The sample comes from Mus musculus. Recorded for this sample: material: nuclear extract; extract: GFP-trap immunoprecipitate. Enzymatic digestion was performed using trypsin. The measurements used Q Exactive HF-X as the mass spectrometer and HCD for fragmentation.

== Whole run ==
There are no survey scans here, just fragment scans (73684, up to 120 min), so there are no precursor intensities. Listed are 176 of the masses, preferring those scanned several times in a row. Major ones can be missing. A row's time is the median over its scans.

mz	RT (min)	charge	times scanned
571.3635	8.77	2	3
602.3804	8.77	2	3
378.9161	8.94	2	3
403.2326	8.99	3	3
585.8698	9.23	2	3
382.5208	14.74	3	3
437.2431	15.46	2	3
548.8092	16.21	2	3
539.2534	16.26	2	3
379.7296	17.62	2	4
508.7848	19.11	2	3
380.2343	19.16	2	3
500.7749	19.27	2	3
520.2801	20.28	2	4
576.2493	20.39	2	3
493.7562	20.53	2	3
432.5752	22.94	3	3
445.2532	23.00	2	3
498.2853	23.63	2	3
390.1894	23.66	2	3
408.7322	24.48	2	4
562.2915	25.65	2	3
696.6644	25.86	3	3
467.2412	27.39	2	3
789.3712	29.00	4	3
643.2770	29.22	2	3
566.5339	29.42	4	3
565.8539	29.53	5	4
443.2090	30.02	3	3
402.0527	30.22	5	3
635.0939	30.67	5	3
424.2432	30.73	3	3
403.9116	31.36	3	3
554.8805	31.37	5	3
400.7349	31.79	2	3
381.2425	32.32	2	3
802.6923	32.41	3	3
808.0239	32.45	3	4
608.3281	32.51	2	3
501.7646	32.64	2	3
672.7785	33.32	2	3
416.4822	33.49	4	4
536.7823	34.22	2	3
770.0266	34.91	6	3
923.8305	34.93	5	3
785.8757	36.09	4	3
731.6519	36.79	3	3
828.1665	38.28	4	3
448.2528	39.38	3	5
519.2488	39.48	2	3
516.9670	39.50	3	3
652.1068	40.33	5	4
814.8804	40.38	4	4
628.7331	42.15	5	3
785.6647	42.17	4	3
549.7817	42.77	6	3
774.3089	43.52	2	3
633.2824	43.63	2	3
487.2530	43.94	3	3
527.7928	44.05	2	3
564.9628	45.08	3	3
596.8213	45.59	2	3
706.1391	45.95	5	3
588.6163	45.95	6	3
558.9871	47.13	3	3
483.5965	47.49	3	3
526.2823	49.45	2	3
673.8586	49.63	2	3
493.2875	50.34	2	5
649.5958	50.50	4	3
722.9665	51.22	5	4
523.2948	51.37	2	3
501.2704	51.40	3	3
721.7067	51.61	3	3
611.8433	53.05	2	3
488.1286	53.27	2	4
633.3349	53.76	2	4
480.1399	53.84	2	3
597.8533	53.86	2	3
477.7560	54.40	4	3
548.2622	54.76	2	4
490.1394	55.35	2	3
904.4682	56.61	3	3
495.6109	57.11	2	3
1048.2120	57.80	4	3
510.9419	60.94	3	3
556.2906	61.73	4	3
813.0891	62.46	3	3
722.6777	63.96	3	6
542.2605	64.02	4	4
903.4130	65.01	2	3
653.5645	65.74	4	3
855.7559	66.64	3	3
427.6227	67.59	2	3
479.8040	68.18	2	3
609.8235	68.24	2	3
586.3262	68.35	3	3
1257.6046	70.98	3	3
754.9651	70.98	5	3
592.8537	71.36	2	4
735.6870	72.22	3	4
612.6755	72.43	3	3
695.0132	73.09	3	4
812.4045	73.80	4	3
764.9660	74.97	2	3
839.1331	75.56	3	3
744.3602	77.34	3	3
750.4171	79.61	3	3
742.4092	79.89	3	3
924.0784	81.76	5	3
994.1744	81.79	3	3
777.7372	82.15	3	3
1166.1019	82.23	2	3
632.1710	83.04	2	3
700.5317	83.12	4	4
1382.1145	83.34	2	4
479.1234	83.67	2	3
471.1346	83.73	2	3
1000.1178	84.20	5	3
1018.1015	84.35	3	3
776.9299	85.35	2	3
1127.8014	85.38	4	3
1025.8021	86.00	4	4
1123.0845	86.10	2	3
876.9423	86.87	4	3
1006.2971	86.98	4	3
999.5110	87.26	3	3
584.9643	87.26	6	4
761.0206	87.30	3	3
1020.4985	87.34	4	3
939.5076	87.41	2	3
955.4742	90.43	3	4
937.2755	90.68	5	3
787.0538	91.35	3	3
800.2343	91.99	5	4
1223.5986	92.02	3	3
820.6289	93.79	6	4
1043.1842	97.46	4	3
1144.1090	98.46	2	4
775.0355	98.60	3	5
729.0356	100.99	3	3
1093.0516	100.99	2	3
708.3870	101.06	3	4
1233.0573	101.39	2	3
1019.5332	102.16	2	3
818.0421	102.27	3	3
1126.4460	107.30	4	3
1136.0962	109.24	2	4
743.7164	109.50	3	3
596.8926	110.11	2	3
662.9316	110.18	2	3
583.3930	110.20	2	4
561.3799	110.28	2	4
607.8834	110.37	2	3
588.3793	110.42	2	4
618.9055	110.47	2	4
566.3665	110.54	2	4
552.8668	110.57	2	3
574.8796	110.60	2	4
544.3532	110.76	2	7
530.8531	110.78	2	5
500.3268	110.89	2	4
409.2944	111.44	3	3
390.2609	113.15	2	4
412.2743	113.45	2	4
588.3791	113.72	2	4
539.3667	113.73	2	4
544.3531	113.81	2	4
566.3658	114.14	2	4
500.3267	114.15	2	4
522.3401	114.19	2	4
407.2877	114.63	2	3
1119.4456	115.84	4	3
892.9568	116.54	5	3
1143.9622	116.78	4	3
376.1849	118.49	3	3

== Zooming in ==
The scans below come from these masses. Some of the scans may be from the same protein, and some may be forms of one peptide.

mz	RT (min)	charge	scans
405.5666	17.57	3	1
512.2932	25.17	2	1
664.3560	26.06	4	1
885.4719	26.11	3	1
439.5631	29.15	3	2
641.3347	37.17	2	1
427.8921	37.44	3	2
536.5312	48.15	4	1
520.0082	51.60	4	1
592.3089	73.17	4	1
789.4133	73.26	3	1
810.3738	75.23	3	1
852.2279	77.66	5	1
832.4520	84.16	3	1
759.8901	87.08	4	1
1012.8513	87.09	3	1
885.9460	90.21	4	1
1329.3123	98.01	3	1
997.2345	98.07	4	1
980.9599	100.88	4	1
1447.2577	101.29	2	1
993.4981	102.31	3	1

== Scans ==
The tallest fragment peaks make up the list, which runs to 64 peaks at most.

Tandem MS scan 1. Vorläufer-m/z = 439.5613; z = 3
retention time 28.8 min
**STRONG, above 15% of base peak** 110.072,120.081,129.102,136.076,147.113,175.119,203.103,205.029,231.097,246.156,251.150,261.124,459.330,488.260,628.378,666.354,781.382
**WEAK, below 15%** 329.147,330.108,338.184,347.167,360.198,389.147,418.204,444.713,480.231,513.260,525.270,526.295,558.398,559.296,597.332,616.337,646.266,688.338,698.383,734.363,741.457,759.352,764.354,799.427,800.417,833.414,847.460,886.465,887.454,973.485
Best match: TELSSTTAELHK (confidence 99%)
Source protein: Kinesin-like protein KIF20A (Kif20a, P97329)
What each peak is:
110.072,Imm-H
129.102,y1-H2O
147.113,y1
203.103,a2
231.097,b2
526.295,y4
597.332,y5
698.383,y6
799.427,y7
886.465,y8
973.485,y9
Likely interfering peptide: MQELQEAQNAR [z=3] - y1 175.119, y2 246.156, y3 360.198, b3 389.147, y5 559.296, y6 688.338

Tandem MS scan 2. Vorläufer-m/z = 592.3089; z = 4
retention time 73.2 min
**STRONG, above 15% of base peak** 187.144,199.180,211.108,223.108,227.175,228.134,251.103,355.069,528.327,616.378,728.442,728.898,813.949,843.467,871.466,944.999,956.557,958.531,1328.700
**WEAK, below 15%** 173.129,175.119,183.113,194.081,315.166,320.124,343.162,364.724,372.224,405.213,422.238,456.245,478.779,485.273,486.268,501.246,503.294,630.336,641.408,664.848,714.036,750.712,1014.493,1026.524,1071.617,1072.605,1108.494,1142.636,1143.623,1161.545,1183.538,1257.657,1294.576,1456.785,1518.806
Best match: VQSYFDGIKADWLDSIRPQK (confidence 99%)
Source protein: Presenilin-associated rhomboid-like protein, mitochondrial (Parl, Q5XJY4)
What each peak is:
211.108,b2-NH3
223.108,internal-SY-CO
228.134,b2
251.103,internal-SY
315.166,b3
320.124,internal-FDG
364.724,y6++
372.224,y3
422.238,y7++
478.779,y8++
486.268,y12+++
501.246,internal-KADW
528.327,y4
630.336,y16+++
641.408,y5
664.848,y11++
728.442,y6
728.898,y12++
813.949,y14++
843.467,y7
871.466,y15++
944.999,y16++
956.557,y8
1026.524,y17++
1142.636,y9
1257.657,y10
1328.700,y11
1456.785,y12
Likely interfering peptide: IINDLLQSLR [z=2] - y1 175.119, b2 227.175, b4 456.245, y4 503.294, y5 616.378, y8 958.531, y9 1071.617

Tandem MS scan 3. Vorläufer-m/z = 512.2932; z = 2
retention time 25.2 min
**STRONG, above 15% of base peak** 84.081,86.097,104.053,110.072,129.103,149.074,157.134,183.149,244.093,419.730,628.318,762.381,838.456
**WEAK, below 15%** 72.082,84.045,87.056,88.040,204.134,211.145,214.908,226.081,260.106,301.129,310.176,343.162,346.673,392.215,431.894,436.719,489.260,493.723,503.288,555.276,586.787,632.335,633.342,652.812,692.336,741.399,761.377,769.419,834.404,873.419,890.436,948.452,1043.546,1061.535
Best match: no peptide assigned
Several fragments fit a peptide of similar m/z: KVDQLNAAHYSTGK [z=3] - y2 204.134, y4 392.215, y5 555.276, y6 692.336, b7 769.419, y9 948.452, y10 1061.535

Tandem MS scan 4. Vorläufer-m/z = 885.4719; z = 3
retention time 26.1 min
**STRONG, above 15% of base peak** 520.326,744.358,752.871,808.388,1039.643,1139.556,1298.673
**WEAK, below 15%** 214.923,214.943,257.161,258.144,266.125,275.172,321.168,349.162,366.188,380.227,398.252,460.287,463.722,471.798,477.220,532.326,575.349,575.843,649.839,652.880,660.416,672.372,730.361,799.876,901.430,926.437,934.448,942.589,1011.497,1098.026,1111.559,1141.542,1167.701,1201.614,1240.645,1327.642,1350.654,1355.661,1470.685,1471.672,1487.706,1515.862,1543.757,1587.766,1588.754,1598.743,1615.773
Best match: RLGANQENQQPNHQPPGKKPFLR (confidence 90%)
Source protein: Kinesin-like protein KIF20A (Kif20a, P97329)
What each peak is:
266.125,internal-HQ
349.162,internal-PNH
380.227,internal-PPGK
398.252,b4
471.798,y8++
477.220,internal-QPNH
520.326,y9++
532.326,y4
575.843,y10-NH3++
652.880,y11++
660.416,y5
744.358,b13++
799.876,b14-NH3++
808.388,b14++
942.589,y8
1011.497,b9
1039.643,y9
1111.559,a10
1139.556,b10
1167.701,y10
1240.645,b22++
1350.654,b12
1470.685,b13-NH3
1487.706,b13
1515.862,y13
1587.766,a14
1598.743,b14-NH3
1615.773,b14
Likely interfering peptide: ATPRPDSNSLASSAPATKDNPDGKQK [z=3] - y2 275.172, y4 460.287, y6 672.372, b9 926.437, y11 1201.614, y12 1298.673, b14 1355.661

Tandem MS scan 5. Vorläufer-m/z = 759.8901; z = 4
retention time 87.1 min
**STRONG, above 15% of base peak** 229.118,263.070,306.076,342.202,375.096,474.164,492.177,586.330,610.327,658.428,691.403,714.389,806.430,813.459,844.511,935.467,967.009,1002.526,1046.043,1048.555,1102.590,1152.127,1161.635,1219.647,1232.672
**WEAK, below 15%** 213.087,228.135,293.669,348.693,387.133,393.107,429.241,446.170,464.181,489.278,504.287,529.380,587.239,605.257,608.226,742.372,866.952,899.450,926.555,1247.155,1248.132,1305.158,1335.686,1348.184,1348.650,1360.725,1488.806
Best match: DLLSDCSVISASLEDKQALLEDTSEKVK (confidence 99%)
Source protein: Kinesin-like protein KIF20A (Kif20a, P97329)
What each peak is:
229.118,b2
306.076,internal-SDC
342.202,b3
393.107,internal-SDCS
429.241,b4
691.403,y6
806.430,y7
866.952,y15++
935.467,y8
967.009,y17++
1002.526,y18++
1046.043,y19++
1048.555,y9
1102.590,y20++
1152.127,y21++
1161.635,y10
1232.672,y11
1247.155,y23++
1348.184,y25++
1360.725,y12
1488.806,y13

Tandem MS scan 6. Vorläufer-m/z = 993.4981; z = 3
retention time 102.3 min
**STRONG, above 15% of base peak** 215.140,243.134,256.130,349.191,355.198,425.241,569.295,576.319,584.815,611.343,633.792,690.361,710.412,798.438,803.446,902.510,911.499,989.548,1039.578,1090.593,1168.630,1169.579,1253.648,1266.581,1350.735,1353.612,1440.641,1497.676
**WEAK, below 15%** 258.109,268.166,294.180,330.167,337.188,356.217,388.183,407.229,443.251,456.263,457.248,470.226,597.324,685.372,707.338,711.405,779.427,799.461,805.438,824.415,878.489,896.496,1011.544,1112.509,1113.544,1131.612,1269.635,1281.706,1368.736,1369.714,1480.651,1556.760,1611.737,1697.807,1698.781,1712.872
Best match: KGSDPLSLLQELSLGSSPGSNGFYSYFK (confidence 98%)
Source protein: Probable helicase with zinc finger domain (Helz, Q6DFV5)
What each peak is:
256.130,b3-NH3
294.180,y2
330.167,internal-ELS
388.183,b4
443.251,internal-ELSL
456.263,b9++
457.248,y3
584.815,b11++
633.792,y11++
707.338,y5
798.438,b8
1039.578,b10
1112.509,y9
1168.630,b11
1266.581,y11
1281.706,b12
1350.735,b13-H2O
1353.612,y12
1368.736,b13
1440.641,y13
1480.651,y14-NH3
1497.676,y14

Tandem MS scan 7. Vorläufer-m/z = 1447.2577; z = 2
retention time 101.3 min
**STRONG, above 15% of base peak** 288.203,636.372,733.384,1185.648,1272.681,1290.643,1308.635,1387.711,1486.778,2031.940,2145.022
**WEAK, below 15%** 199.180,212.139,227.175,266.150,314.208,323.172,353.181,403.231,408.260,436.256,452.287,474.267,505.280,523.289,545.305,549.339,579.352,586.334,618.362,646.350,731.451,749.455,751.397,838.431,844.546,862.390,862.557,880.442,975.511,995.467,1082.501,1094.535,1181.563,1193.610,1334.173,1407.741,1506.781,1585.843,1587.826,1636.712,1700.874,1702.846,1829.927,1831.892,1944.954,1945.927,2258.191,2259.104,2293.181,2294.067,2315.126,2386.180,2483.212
Best match: ILSPPAGLLSDEDVVDSPILESTAADLR (confidence 99%)
Source protein: Kinesin-like protein KIF20A (Kif20a, P97329)
What each peak is:
199.180,a2
227.175,b2
266.150,internal-PPA
288.203,y2
314.208,b3
323.172,internal-PPAG
353.181,internal-SPPA
403.231,y3
436.256,internal-PPAGL
452.287,internal-PAGLL
474.267,y4
545.305,y5
549.339,internal-PPAGLL
579.352,b6
618.362,b7-H2O
636.372,b7
646.350,y6
731.451,b8-H2O
733.384,y7
749.455,b8
975.511,y9
1185.648,y11
1193.610,y23++
1272.681,y12
1290.643,y25++
1334.173,y26++
1387.711,y13
1407.741,b14
1486.778,y14
1585.843,y15
1700.874,y16
1829.927,y17
1944.954,y18
2386.180,y23

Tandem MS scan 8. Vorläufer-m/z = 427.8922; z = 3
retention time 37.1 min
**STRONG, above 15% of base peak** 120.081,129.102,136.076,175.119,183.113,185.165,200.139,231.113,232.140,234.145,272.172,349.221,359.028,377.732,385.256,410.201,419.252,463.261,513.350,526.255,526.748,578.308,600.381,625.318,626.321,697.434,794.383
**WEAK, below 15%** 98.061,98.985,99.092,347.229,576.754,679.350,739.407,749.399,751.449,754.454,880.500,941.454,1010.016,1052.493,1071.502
Best match: LVQFDTSMKGR (confidence 99%)
Source protein: Mitochondrial amidoxime reducing component 2 (Mtarc2, Q922Q1)
What each peak is:
120.081,Imm-F
175.119,y1
185.165,a2
232.140,y2
526.255,y9-H2O++
526.748,y9-NH3++
578.308,y5
679.350,y6
794.383,y7
941.454,y8
1052.493,y9-NH3

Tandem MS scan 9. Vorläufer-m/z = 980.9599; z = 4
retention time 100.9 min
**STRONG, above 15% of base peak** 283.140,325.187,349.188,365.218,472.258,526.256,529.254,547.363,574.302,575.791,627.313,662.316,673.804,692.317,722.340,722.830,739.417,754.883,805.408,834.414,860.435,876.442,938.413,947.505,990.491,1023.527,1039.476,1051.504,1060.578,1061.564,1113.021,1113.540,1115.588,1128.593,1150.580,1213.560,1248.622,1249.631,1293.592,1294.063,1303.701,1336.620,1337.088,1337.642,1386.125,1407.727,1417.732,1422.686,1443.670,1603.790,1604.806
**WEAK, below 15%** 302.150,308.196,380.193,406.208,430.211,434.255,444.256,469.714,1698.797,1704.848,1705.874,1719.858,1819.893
Best match: MEYFRPNIVVSGCEAFEEDTWDELLIGDVEMKR (confidence 90%)
Source protein: Mitochondrial amidoxime reducing component 2 (Mtarc2, Q922Q1)
What each peak is:
325.187,internal-PNI
380.193,y6-H2O++
434.255,y3
469.714,b7++
526.256,b8++
575.791,b9++
834.414,y7
938.413,b7
947.505,y8
1039.476,y17++
1051.504,b8
1060.578,y9
1113.021,y18++
1150.580,b9
1249.631,b10
1336.620,y23++
1386.125,y24++
1417.732,y12
1603.790,y13
1604.806,y13 isotope
1704.848,y14
1819.893,y15

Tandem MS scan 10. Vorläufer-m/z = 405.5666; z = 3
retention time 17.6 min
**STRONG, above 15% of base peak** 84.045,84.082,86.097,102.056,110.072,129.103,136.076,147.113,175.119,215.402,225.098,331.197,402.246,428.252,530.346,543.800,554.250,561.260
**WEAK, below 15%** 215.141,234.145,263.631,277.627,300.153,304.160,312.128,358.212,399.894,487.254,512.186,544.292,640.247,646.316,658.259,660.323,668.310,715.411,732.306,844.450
Best match: KLEEGQKNIR (confidence 99%)
Source protein: Kinesin-like protein KIF20A (Kif20a, P97329)
What each peak is:
84.045,Imm-E-H2O
84.082,Imm-K-NH3
86.097,Imm-L/I
102.056,Imm-E
175.119,y1
358.212,y6++
399.894,p-NH3+++
402.246,y3
487.254,y8++
530.346,y4
543.800,y9++
715.411,y6
844.450,y7

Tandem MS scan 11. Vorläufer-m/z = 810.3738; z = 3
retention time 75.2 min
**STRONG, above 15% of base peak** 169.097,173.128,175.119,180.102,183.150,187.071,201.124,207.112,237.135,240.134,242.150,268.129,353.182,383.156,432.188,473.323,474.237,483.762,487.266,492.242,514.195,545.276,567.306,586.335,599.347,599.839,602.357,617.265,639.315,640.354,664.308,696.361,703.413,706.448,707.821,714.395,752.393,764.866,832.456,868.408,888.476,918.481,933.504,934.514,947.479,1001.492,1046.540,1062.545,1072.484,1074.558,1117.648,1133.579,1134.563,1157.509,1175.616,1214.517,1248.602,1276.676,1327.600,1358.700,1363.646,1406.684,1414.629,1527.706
Best match: EGVDMEQLLSLGSSDGDEKYEK (confidence 90%)
Source protein: Programmed cell death protein 2-like (Pdcd2l, Q8C5N5)
What each peak is:
187.071,b2
268.129,b3-H2O
383.156,b4-H2O
514.195,b5-H2O
567.306,y4
664.308,y12++
696.361,y5
707.821,y13++
868.408,y7
1072.484,y19++
1157.509,y10
1214.517,y11
1327.600,y12
1414.629,y13
1527.706,y14

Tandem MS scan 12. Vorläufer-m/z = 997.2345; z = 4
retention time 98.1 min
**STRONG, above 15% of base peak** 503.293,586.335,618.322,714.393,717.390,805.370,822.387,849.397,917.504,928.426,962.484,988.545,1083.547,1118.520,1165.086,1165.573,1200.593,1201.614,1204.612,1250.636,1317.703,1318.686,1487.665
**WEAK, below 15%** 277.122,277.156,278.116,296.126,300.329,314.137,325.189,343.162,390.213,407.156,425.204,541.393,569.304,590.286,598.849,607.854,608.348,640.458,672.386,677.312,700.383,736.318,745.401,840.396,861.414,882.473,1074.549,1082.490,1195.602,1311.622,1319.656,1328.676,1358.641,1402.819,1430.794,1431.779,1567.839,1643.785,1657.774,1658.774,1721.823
Best match: LYPSESYLQNYEVAYPDCSPVHLISEASLVDLNTR (confidence 99%)
Source protein: Mitochondrial amidoxime reducing component 2 (Mtarc2, Q922Q1)
What each peak is:
277.156,b2
278.116,internal-NY
296.126,internal-PSE-H2O
314.137,internal-PSE
343.162,internal-DLN
390.213,y3
407.156,internal-NYE
503.293,y4
590.286,b5
618.322,y5
677.312,b6
717.390,y6
882.473,y16++
917.504,y8
988.545,y9
1074.549,y20-H2O++
1083.547,y20++
1165.086,y21++
1200.593,y22++
1204.612,y11
1317.703,y12
1358.641,b11
1430.794,y13
1487.665,b12
1567.839,y14
1657.774,b14
1658.774,b14 isotope

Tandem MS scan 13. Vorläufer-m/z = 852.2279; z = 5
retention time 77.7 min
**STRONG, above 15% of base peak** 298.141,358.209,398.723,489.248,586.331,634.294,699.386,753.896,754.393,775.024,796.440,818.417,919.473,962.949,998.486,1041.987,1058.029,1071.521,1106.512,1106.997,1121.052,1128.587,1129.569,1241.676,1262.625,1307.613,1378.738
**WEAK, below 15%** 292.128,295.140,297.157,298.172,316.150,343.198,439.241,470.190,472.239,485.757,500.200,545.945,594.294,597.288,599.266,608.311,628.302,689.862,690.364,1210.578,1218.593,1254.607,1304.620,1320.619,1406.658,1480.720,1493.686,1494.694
Best match: TVKPPEDQLKPESGEVSSSFNYSMLQHLGQFPPLMPNK (confidence 90%)
Source protein: Probable helicase with zinc finger domain (Helz, Q6DFV5)
What each peak is:
298.141,internal-EVS-H2O
316.150,internal-EVS
358.209,y3
398.723,y7++
439.241,internal-PPLM
470.190,internal-PEDQ
489.248,y4
500.200,internal-PESGE
545.945,b15+++
599.266,internal-PESGEV
689.862,y12++
690.364,y12++ isotope
699.386,y6
753.896,b14++
754.393,b14++ isotope
796.440,y7
818.417,b15++
919.473,y16++
998.486,b19++
1058.029,y18++
1128.587,y10
1210.578,b22++
1218.593,y21++
1241.676,y11
1378.738,y12

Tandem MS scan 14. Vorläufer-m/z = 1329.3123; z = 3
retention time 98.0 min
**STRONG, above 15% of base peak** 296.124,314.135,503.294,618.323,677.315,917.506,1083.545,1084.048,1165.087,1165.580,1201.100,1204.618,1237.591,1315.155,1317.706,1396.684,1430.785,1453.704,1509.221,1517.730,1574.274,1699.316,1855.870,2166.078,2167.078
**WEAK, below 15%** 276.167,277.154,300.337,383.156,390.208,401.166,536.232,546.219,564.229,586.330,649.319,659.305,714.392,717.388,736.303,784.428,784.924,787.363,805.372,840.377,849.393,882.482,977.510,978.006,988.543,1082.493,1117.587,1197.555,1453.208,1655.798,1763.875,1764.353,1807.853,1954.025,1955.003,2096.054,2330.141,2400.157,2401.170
The same neutral mass as scan 12, at another charge and at about the same time. Shared peaks include scan 12's y8, y9, y11, y12, y13, y16++, y20++ and y21++.
Best match: LYPSESYLQNYEVAYPDCSPVHLISEASLVDLNTR (confidence 99%)
Source protein: Mitochondrial amidoxime reducing component 2 (Mtarc2, Q922Q1)
What each peak is:
276.167,y2
277.154,b2
296.124,internal-PSE-H2O
314.135,internal-PSE
390.208,y3
401.166,internal-PSES
503.294,y4
564.229,internal-PSESY
618.323,y5
649.319,a6
659.305,b6-H2O
677.315,b6
717.388,y6
784.428,y14++
784.924,y14++ isotope
840.377,b7
882.482,y16++
917.506,y8
977.510,y18++
978.006,y18++ isotope
988.543,y9
1083.545,y20++
1084.048,y20++ isotope
1117.587,y10
1165.087,y21++
1165.580,y21++ isotope
1204.618,y11
1317.706,y12
1430.785,y13
1453.208,y26++
1855.870,b33++
1954.025,y18
2166.078,y20
2167.078,y20 isotope
2400.157,y22
2401.170,y22 isotope

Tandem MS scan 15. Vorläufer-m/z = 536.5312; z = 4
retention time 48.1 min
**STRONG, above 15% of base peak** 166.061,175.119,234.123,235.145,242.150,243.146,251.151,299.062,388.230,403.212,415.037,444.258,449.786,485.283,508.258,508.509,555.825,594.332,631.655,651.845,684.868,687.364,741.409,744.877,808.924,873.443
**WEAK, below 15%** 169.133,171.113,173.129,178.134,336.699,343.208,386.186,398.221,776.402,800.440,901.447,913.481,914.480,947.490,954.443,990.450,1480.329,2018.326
Best match: LHFEKDADSSDRIIIPMR (confidence 99%)
Source protein: Abasic site processing protein HMCES (Hmces, Q8R1M0)
What each peak is:
175.119,y1
251.151,b2
386.186,y3-NH3
398.221,b3
403.212,y3
449.786,y7++
508.258,y17++++
508.509,y17++++ isotope
594.332,y10++
631.655,y16+++
651.845,y11++
687.364,y12++
744.877,y13++
808.924,y14++
873.443,y15++

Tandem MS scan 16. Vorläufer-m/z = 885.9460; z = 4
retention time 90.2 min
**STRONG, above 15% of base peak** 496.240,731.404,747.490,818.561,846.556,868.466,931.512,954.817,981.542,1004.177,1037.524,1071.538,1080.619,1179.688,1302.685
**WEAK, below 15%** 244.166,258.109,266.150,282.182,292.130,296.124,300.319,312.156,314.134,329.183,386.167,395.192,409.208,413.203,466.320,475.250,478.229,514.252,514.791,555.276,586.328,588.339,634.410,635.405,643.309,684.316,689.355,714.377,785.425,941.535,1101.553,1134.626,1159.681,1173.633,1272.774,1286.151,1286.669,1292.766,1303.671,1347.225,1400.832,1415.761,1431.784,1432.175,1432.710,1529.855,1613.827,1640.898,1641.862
Best match: ESLTTFYQEQIQERDEKIEELETLLQEAK (confidence 90%)
Source protein: Kinesin-like protein KIF20A (Kif20a, P97329)
What each peak is:
312.156,b3-H2O
329.183,y3-H2O
413.203,b4-H2O
475.250,y4
514.252,b5-H2O
588.339,y5
931.512,y8
954.817,y23+++
1037.524,y25+++
1173.633,y10
1286.151,y21++
1302.685,y11
1415.761,y12

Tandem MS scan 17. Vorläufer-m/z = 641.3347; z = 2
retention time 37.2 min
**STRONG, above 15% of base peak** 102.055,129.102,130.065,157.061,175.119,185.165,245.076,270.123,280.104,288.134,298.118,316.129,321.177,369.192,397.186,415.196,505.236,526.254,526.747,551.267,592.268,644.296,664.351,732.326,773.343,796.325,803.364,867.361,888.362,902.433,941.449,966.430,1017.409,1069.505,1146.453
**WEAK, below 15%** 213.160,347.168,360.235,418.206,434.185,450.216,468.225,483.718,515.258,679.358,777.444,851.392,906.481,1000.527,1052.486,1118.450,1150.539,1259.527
Same neutral mass as scan 8, at another charge and at about the same time. Recurring here: that scan's y1, y6 and y8.
Best match: LVQFDTSMKGR (confidence 90%)
Source protein: Mitochondrial amidoxime reducing component 2 (Mtarc2, Q922Q1)
What each peak is:
175.119,y1
185.165,a2
213.160,b2
360.235,y3
526.254,y9-H2O++
526.747,y9-NH3++
679.358,y6
941.449,y8
1052.486,y9-NH3
1069.505,y9

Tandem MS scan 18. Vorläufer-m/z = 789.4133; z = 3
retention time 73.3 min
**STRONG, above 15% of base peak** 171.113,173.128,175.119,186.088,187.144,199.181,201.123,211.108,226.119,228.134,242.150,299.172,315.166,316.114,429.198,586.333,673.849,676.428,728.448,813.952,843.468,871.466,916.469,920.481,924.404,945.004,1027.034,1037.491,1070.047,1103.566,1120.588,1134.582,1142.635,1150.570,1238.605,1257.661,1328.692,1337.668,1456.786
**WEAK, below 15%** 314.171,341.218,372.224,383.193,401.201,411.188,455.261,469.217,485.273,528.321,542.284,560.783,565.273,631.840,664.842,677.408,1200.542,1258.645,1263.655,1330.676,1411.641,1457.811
The same neutral mass as scan 2, at another charge and at about the same time. Shared peaks include that scan's y9, y10, y11, y11++, y12, y14++, y15++ and y16++.
Best match: VQSYFDGIKADWLDSIRPQK (confidence 99%)
Source protein: Presenilin-associated rhomboid-like protein, mitochondrial (Parl, Q5XJY4)
What each peak is:
211.108,b2-NH3
228.134,b2
315.166,b3
372.224,y3
528.321,y4
664.842,y11++
728.448,y6
813.952,y14++
843.468,y7
871.466,y15++
945.004,y16++
1070.047,y18++
1142.635,y9
1257.661,y10
1328.692,y11
1456.786,y12

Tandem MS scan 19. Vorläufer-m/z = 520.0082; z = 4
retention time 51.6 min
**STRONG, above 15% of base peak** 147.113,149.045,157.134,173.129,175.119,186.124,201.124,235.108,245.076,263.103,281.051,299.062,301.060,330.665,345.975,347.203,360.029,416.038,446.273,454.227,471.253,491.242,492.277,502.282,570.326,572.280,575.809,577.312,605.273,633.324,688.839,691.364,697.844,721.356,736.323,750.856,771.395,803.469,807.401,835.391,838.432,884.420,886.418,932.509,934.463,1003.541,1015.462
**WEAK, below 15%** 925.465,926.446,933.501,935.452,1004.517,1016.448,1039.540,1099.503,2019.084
Best match: DRFWMVVKEDGHMVTAR (confidence 99%)
Source protein: Mitochondrial amidoxime reducing component 2 (Mtarc2, Q922Q1)
What each peak is:
175.119,y1
347.203,y3
446.273,y4
572.280,y10++
577.312,y5
736.323,b5
750.856,b12++
771.395,y7
807.401,a6
835.391,b6
886.418,y8
934.463,b7
1015.462,y9

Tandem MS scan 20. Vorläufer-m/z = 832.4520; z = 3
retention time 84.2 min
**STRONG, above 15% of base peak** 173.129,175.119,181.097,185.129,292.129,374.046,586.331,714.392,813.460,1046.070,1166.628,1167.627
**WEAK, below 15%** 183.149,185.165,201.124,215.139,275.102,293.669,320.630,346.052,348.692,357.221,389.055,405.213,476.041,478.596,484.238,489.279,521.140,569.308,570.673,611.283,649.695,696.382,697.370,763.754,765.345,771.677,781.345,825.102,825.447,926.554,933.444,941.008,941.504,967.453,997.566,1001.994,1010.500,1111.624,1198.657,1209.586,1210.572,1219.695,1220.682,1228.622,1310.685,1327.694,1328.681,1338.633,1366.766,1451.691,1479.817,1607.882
Best match: YQIPLSADQLFTQSVLDKSLTK (confidence 90%)
Source protein: Probable helicase with zinc finger domain (Helz, Q6DFV5)
What each peak is:
275.102,b2-NH3
292.129,b2
405.213,b3
484.238,internal-PLSAD
941.008,y17++
941.504,y17++ isotope
1046.070,y19++
1166.628,y21++
1219.695,y11
1366.766,y12
1479.817,y13
1607.882,y14
Likely interfering peptide: LASYLDKVQALEEANNDLENKIQDWYDK [z=4] - b2 185.129, y4 611.283, y7 967.453, y9 1209.586, y10 1338.633

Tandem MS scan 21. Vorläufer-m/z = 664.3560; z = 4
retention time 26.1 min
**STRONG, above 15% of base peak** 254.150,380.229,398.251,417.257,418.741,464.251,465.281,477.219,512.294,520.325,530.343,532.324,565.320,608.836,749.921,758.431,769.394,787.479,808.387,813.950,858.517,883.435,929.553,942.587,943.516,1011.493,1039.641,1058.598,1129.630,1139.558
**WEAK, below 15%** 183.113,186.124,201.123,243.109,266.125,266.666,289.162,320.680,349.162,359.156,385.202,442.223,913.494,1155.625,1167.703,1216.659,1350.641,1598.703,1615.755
The same neutral mass as scan 4, at another charge and at about the same time. Shared peaks include scan 4's b12, b14, b14++, y4, y8, y9, y9++ and y10.
Best match: RLGANQENQQPNHQPPGKKPFLR (confidence 99%)
Source protein: Kinesin-like protein KIF20A (Kif20a, P97329)
What each peak is:
186.124,internal-GK
243.109,internal-NQ
266.125,internal-HQ
266.666,y4++
320.680,b6++
349.162,internal-PNH
380.229,internal-PPGK
385.202,b7++
398.251,b4
442.223,b8++
477.219,internal-QPNH
512.294,b5
520.325,y9++
532.324,y4
749.921,y13-NH3++
758.431,y13++
769.394,b7
808.387,b14++
813.950,y14-NH3++
883.435,b8
942.587,y8
943.516,y16++
1011.493,b9
1039.641,y9
1139.558,b10
1167.703,y10
1350.641,b12
1615.755,b14

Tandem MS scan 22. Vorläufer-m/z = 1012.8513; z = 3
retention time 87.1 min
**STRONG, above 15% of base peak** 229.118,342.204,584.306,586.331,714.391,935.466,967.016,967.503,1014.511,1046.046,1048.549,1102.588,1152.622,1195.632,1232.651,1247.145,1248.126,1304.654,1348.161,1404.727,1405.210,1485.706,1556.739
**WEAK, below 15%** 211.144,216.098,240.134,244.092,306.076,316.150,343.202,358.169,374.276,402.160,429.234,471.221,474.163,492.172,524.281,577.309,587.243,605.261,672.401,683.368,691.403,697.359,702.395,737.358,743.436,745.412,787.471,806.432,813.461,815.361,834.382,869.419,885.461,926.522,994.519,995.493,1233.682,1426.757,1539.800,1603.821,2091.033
Same neutral mass as scan 5, in a different charge state and at about the same time. Recurring here: that scan's y8, y9, y11, y17++, y19++, y20++, y23++ and y25++.
Best match: DLLSDCSVISASLEDKQALLEDTSEKVK (confidence 99%)
Source protein: Kinesin-like protein KIF20A (Kif20a, P97329)
What each peak is:
229.118,b2
306.076,internal-SDC
316.150,internal-LSD
342.204,b3
374.276,y3
429.234,b4
691.403,y6
806.432,y7
815.361,b8-H2O
935.466,y8
967.016,y17++
1046.046,y19++
1048.549,y9
1102.588,y20++
1195.632,y22++
1232.651,y11
1247.145,y23++
1304.654,b13
1348.161,y25++
1404.727,y26++

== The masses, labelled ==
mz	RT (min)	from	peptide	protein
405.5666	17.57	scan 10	KLEEGQKNIR	Kif20a
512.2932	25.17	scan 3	unlabelled	-
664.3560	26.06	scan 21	RLGANQENQQPNHQPPGKKPFLR	Kif20a
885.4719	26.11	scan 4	RLGANQENQQPNHQPPGKKPFLR	Kif20a
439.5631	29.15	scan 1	TELSSTTAELHK	Kif20a
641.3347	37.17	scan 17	LVQFDTSMKGR	Mtarc2
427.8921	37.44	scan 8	LVQFDTSMKGR	Mtarc2
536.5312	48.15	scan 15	LHFEKDADSSDRIIIPMR	Hmces
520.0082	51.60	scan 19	DRFWMVVKEDGHMVTAR	Mtarc2
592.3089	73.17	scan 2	VQSYFDGIKADWLDSIRPQK	Parl
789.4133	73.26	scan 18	VQSYFDGIKADWLDSIRPQK	Parl
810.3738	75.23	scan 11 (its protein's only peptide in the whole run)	EGVDMEQLLSLGSSDGDEKYEK	Pdcd2l (rests on one peptide)
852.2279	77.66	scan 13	TVKPPEDQLKPESGEVSSSFNYSMLQHLGQFPPLMPNK	Helz
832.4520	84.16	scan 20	YQIPLSADQLFTQSVLDKSLTK	Helz
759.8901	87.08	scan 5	DLLSDCSVISASLEDKQALLEDTSEKVK	Kif20a
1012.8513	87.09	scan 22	DLLSDCSVISASLEDKQALLEDTSEKVK	Kif20a
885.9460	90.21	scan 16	ESLTTFYQEQIQERDEKIEELETLLQEAK	Kif20a
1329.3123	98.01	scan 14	LYPSESYLQNYEVAYPDCSPVHLISEASLVDLNTR	Mtarc2
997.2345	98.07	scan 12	LYPSESYLQNYEVAYPDCSPVHLISEASLVDLNTR	Mtarc2
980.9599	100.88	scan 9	MEYFRPNIVVSGCEAFEEDTWDELLIGDVEMKR	Mtarc2
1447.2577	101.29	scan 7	ILSPPAGLLSDEDVVDSPILESTAADLR	Kif20a
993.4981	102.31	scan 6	KGSDPLSLLQELSLGSSPGSNGFYSYFK	Helz

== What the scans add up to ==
- Scans 1, 4, 5, 7, 10, 16, 21 and 22: 6 peptides of Kinesin-like protein KIF20A (Kif20a, P97329). These scans cover residues 5-32, 38-65, 630-658, 699-710, 731-740 and 827-849 of its 887 residues.
- Scans 6, 13 and 20: 3 peptides of Probable helicase with zinc finger domain (Helz, Q6DFV5). These scans cover residues 432-453, 1858-1895 and 1937-1964 of its 1964 residues.
- Scans 8, 9, 12, 14, 17 and 19: 4 peptides of Mitochondrial amidoxime reducing component 2 (Mtarc2, Q922Q1). These scans cover residues 90-106, 179-189, 194-228 and 235-267 of its 338 residues.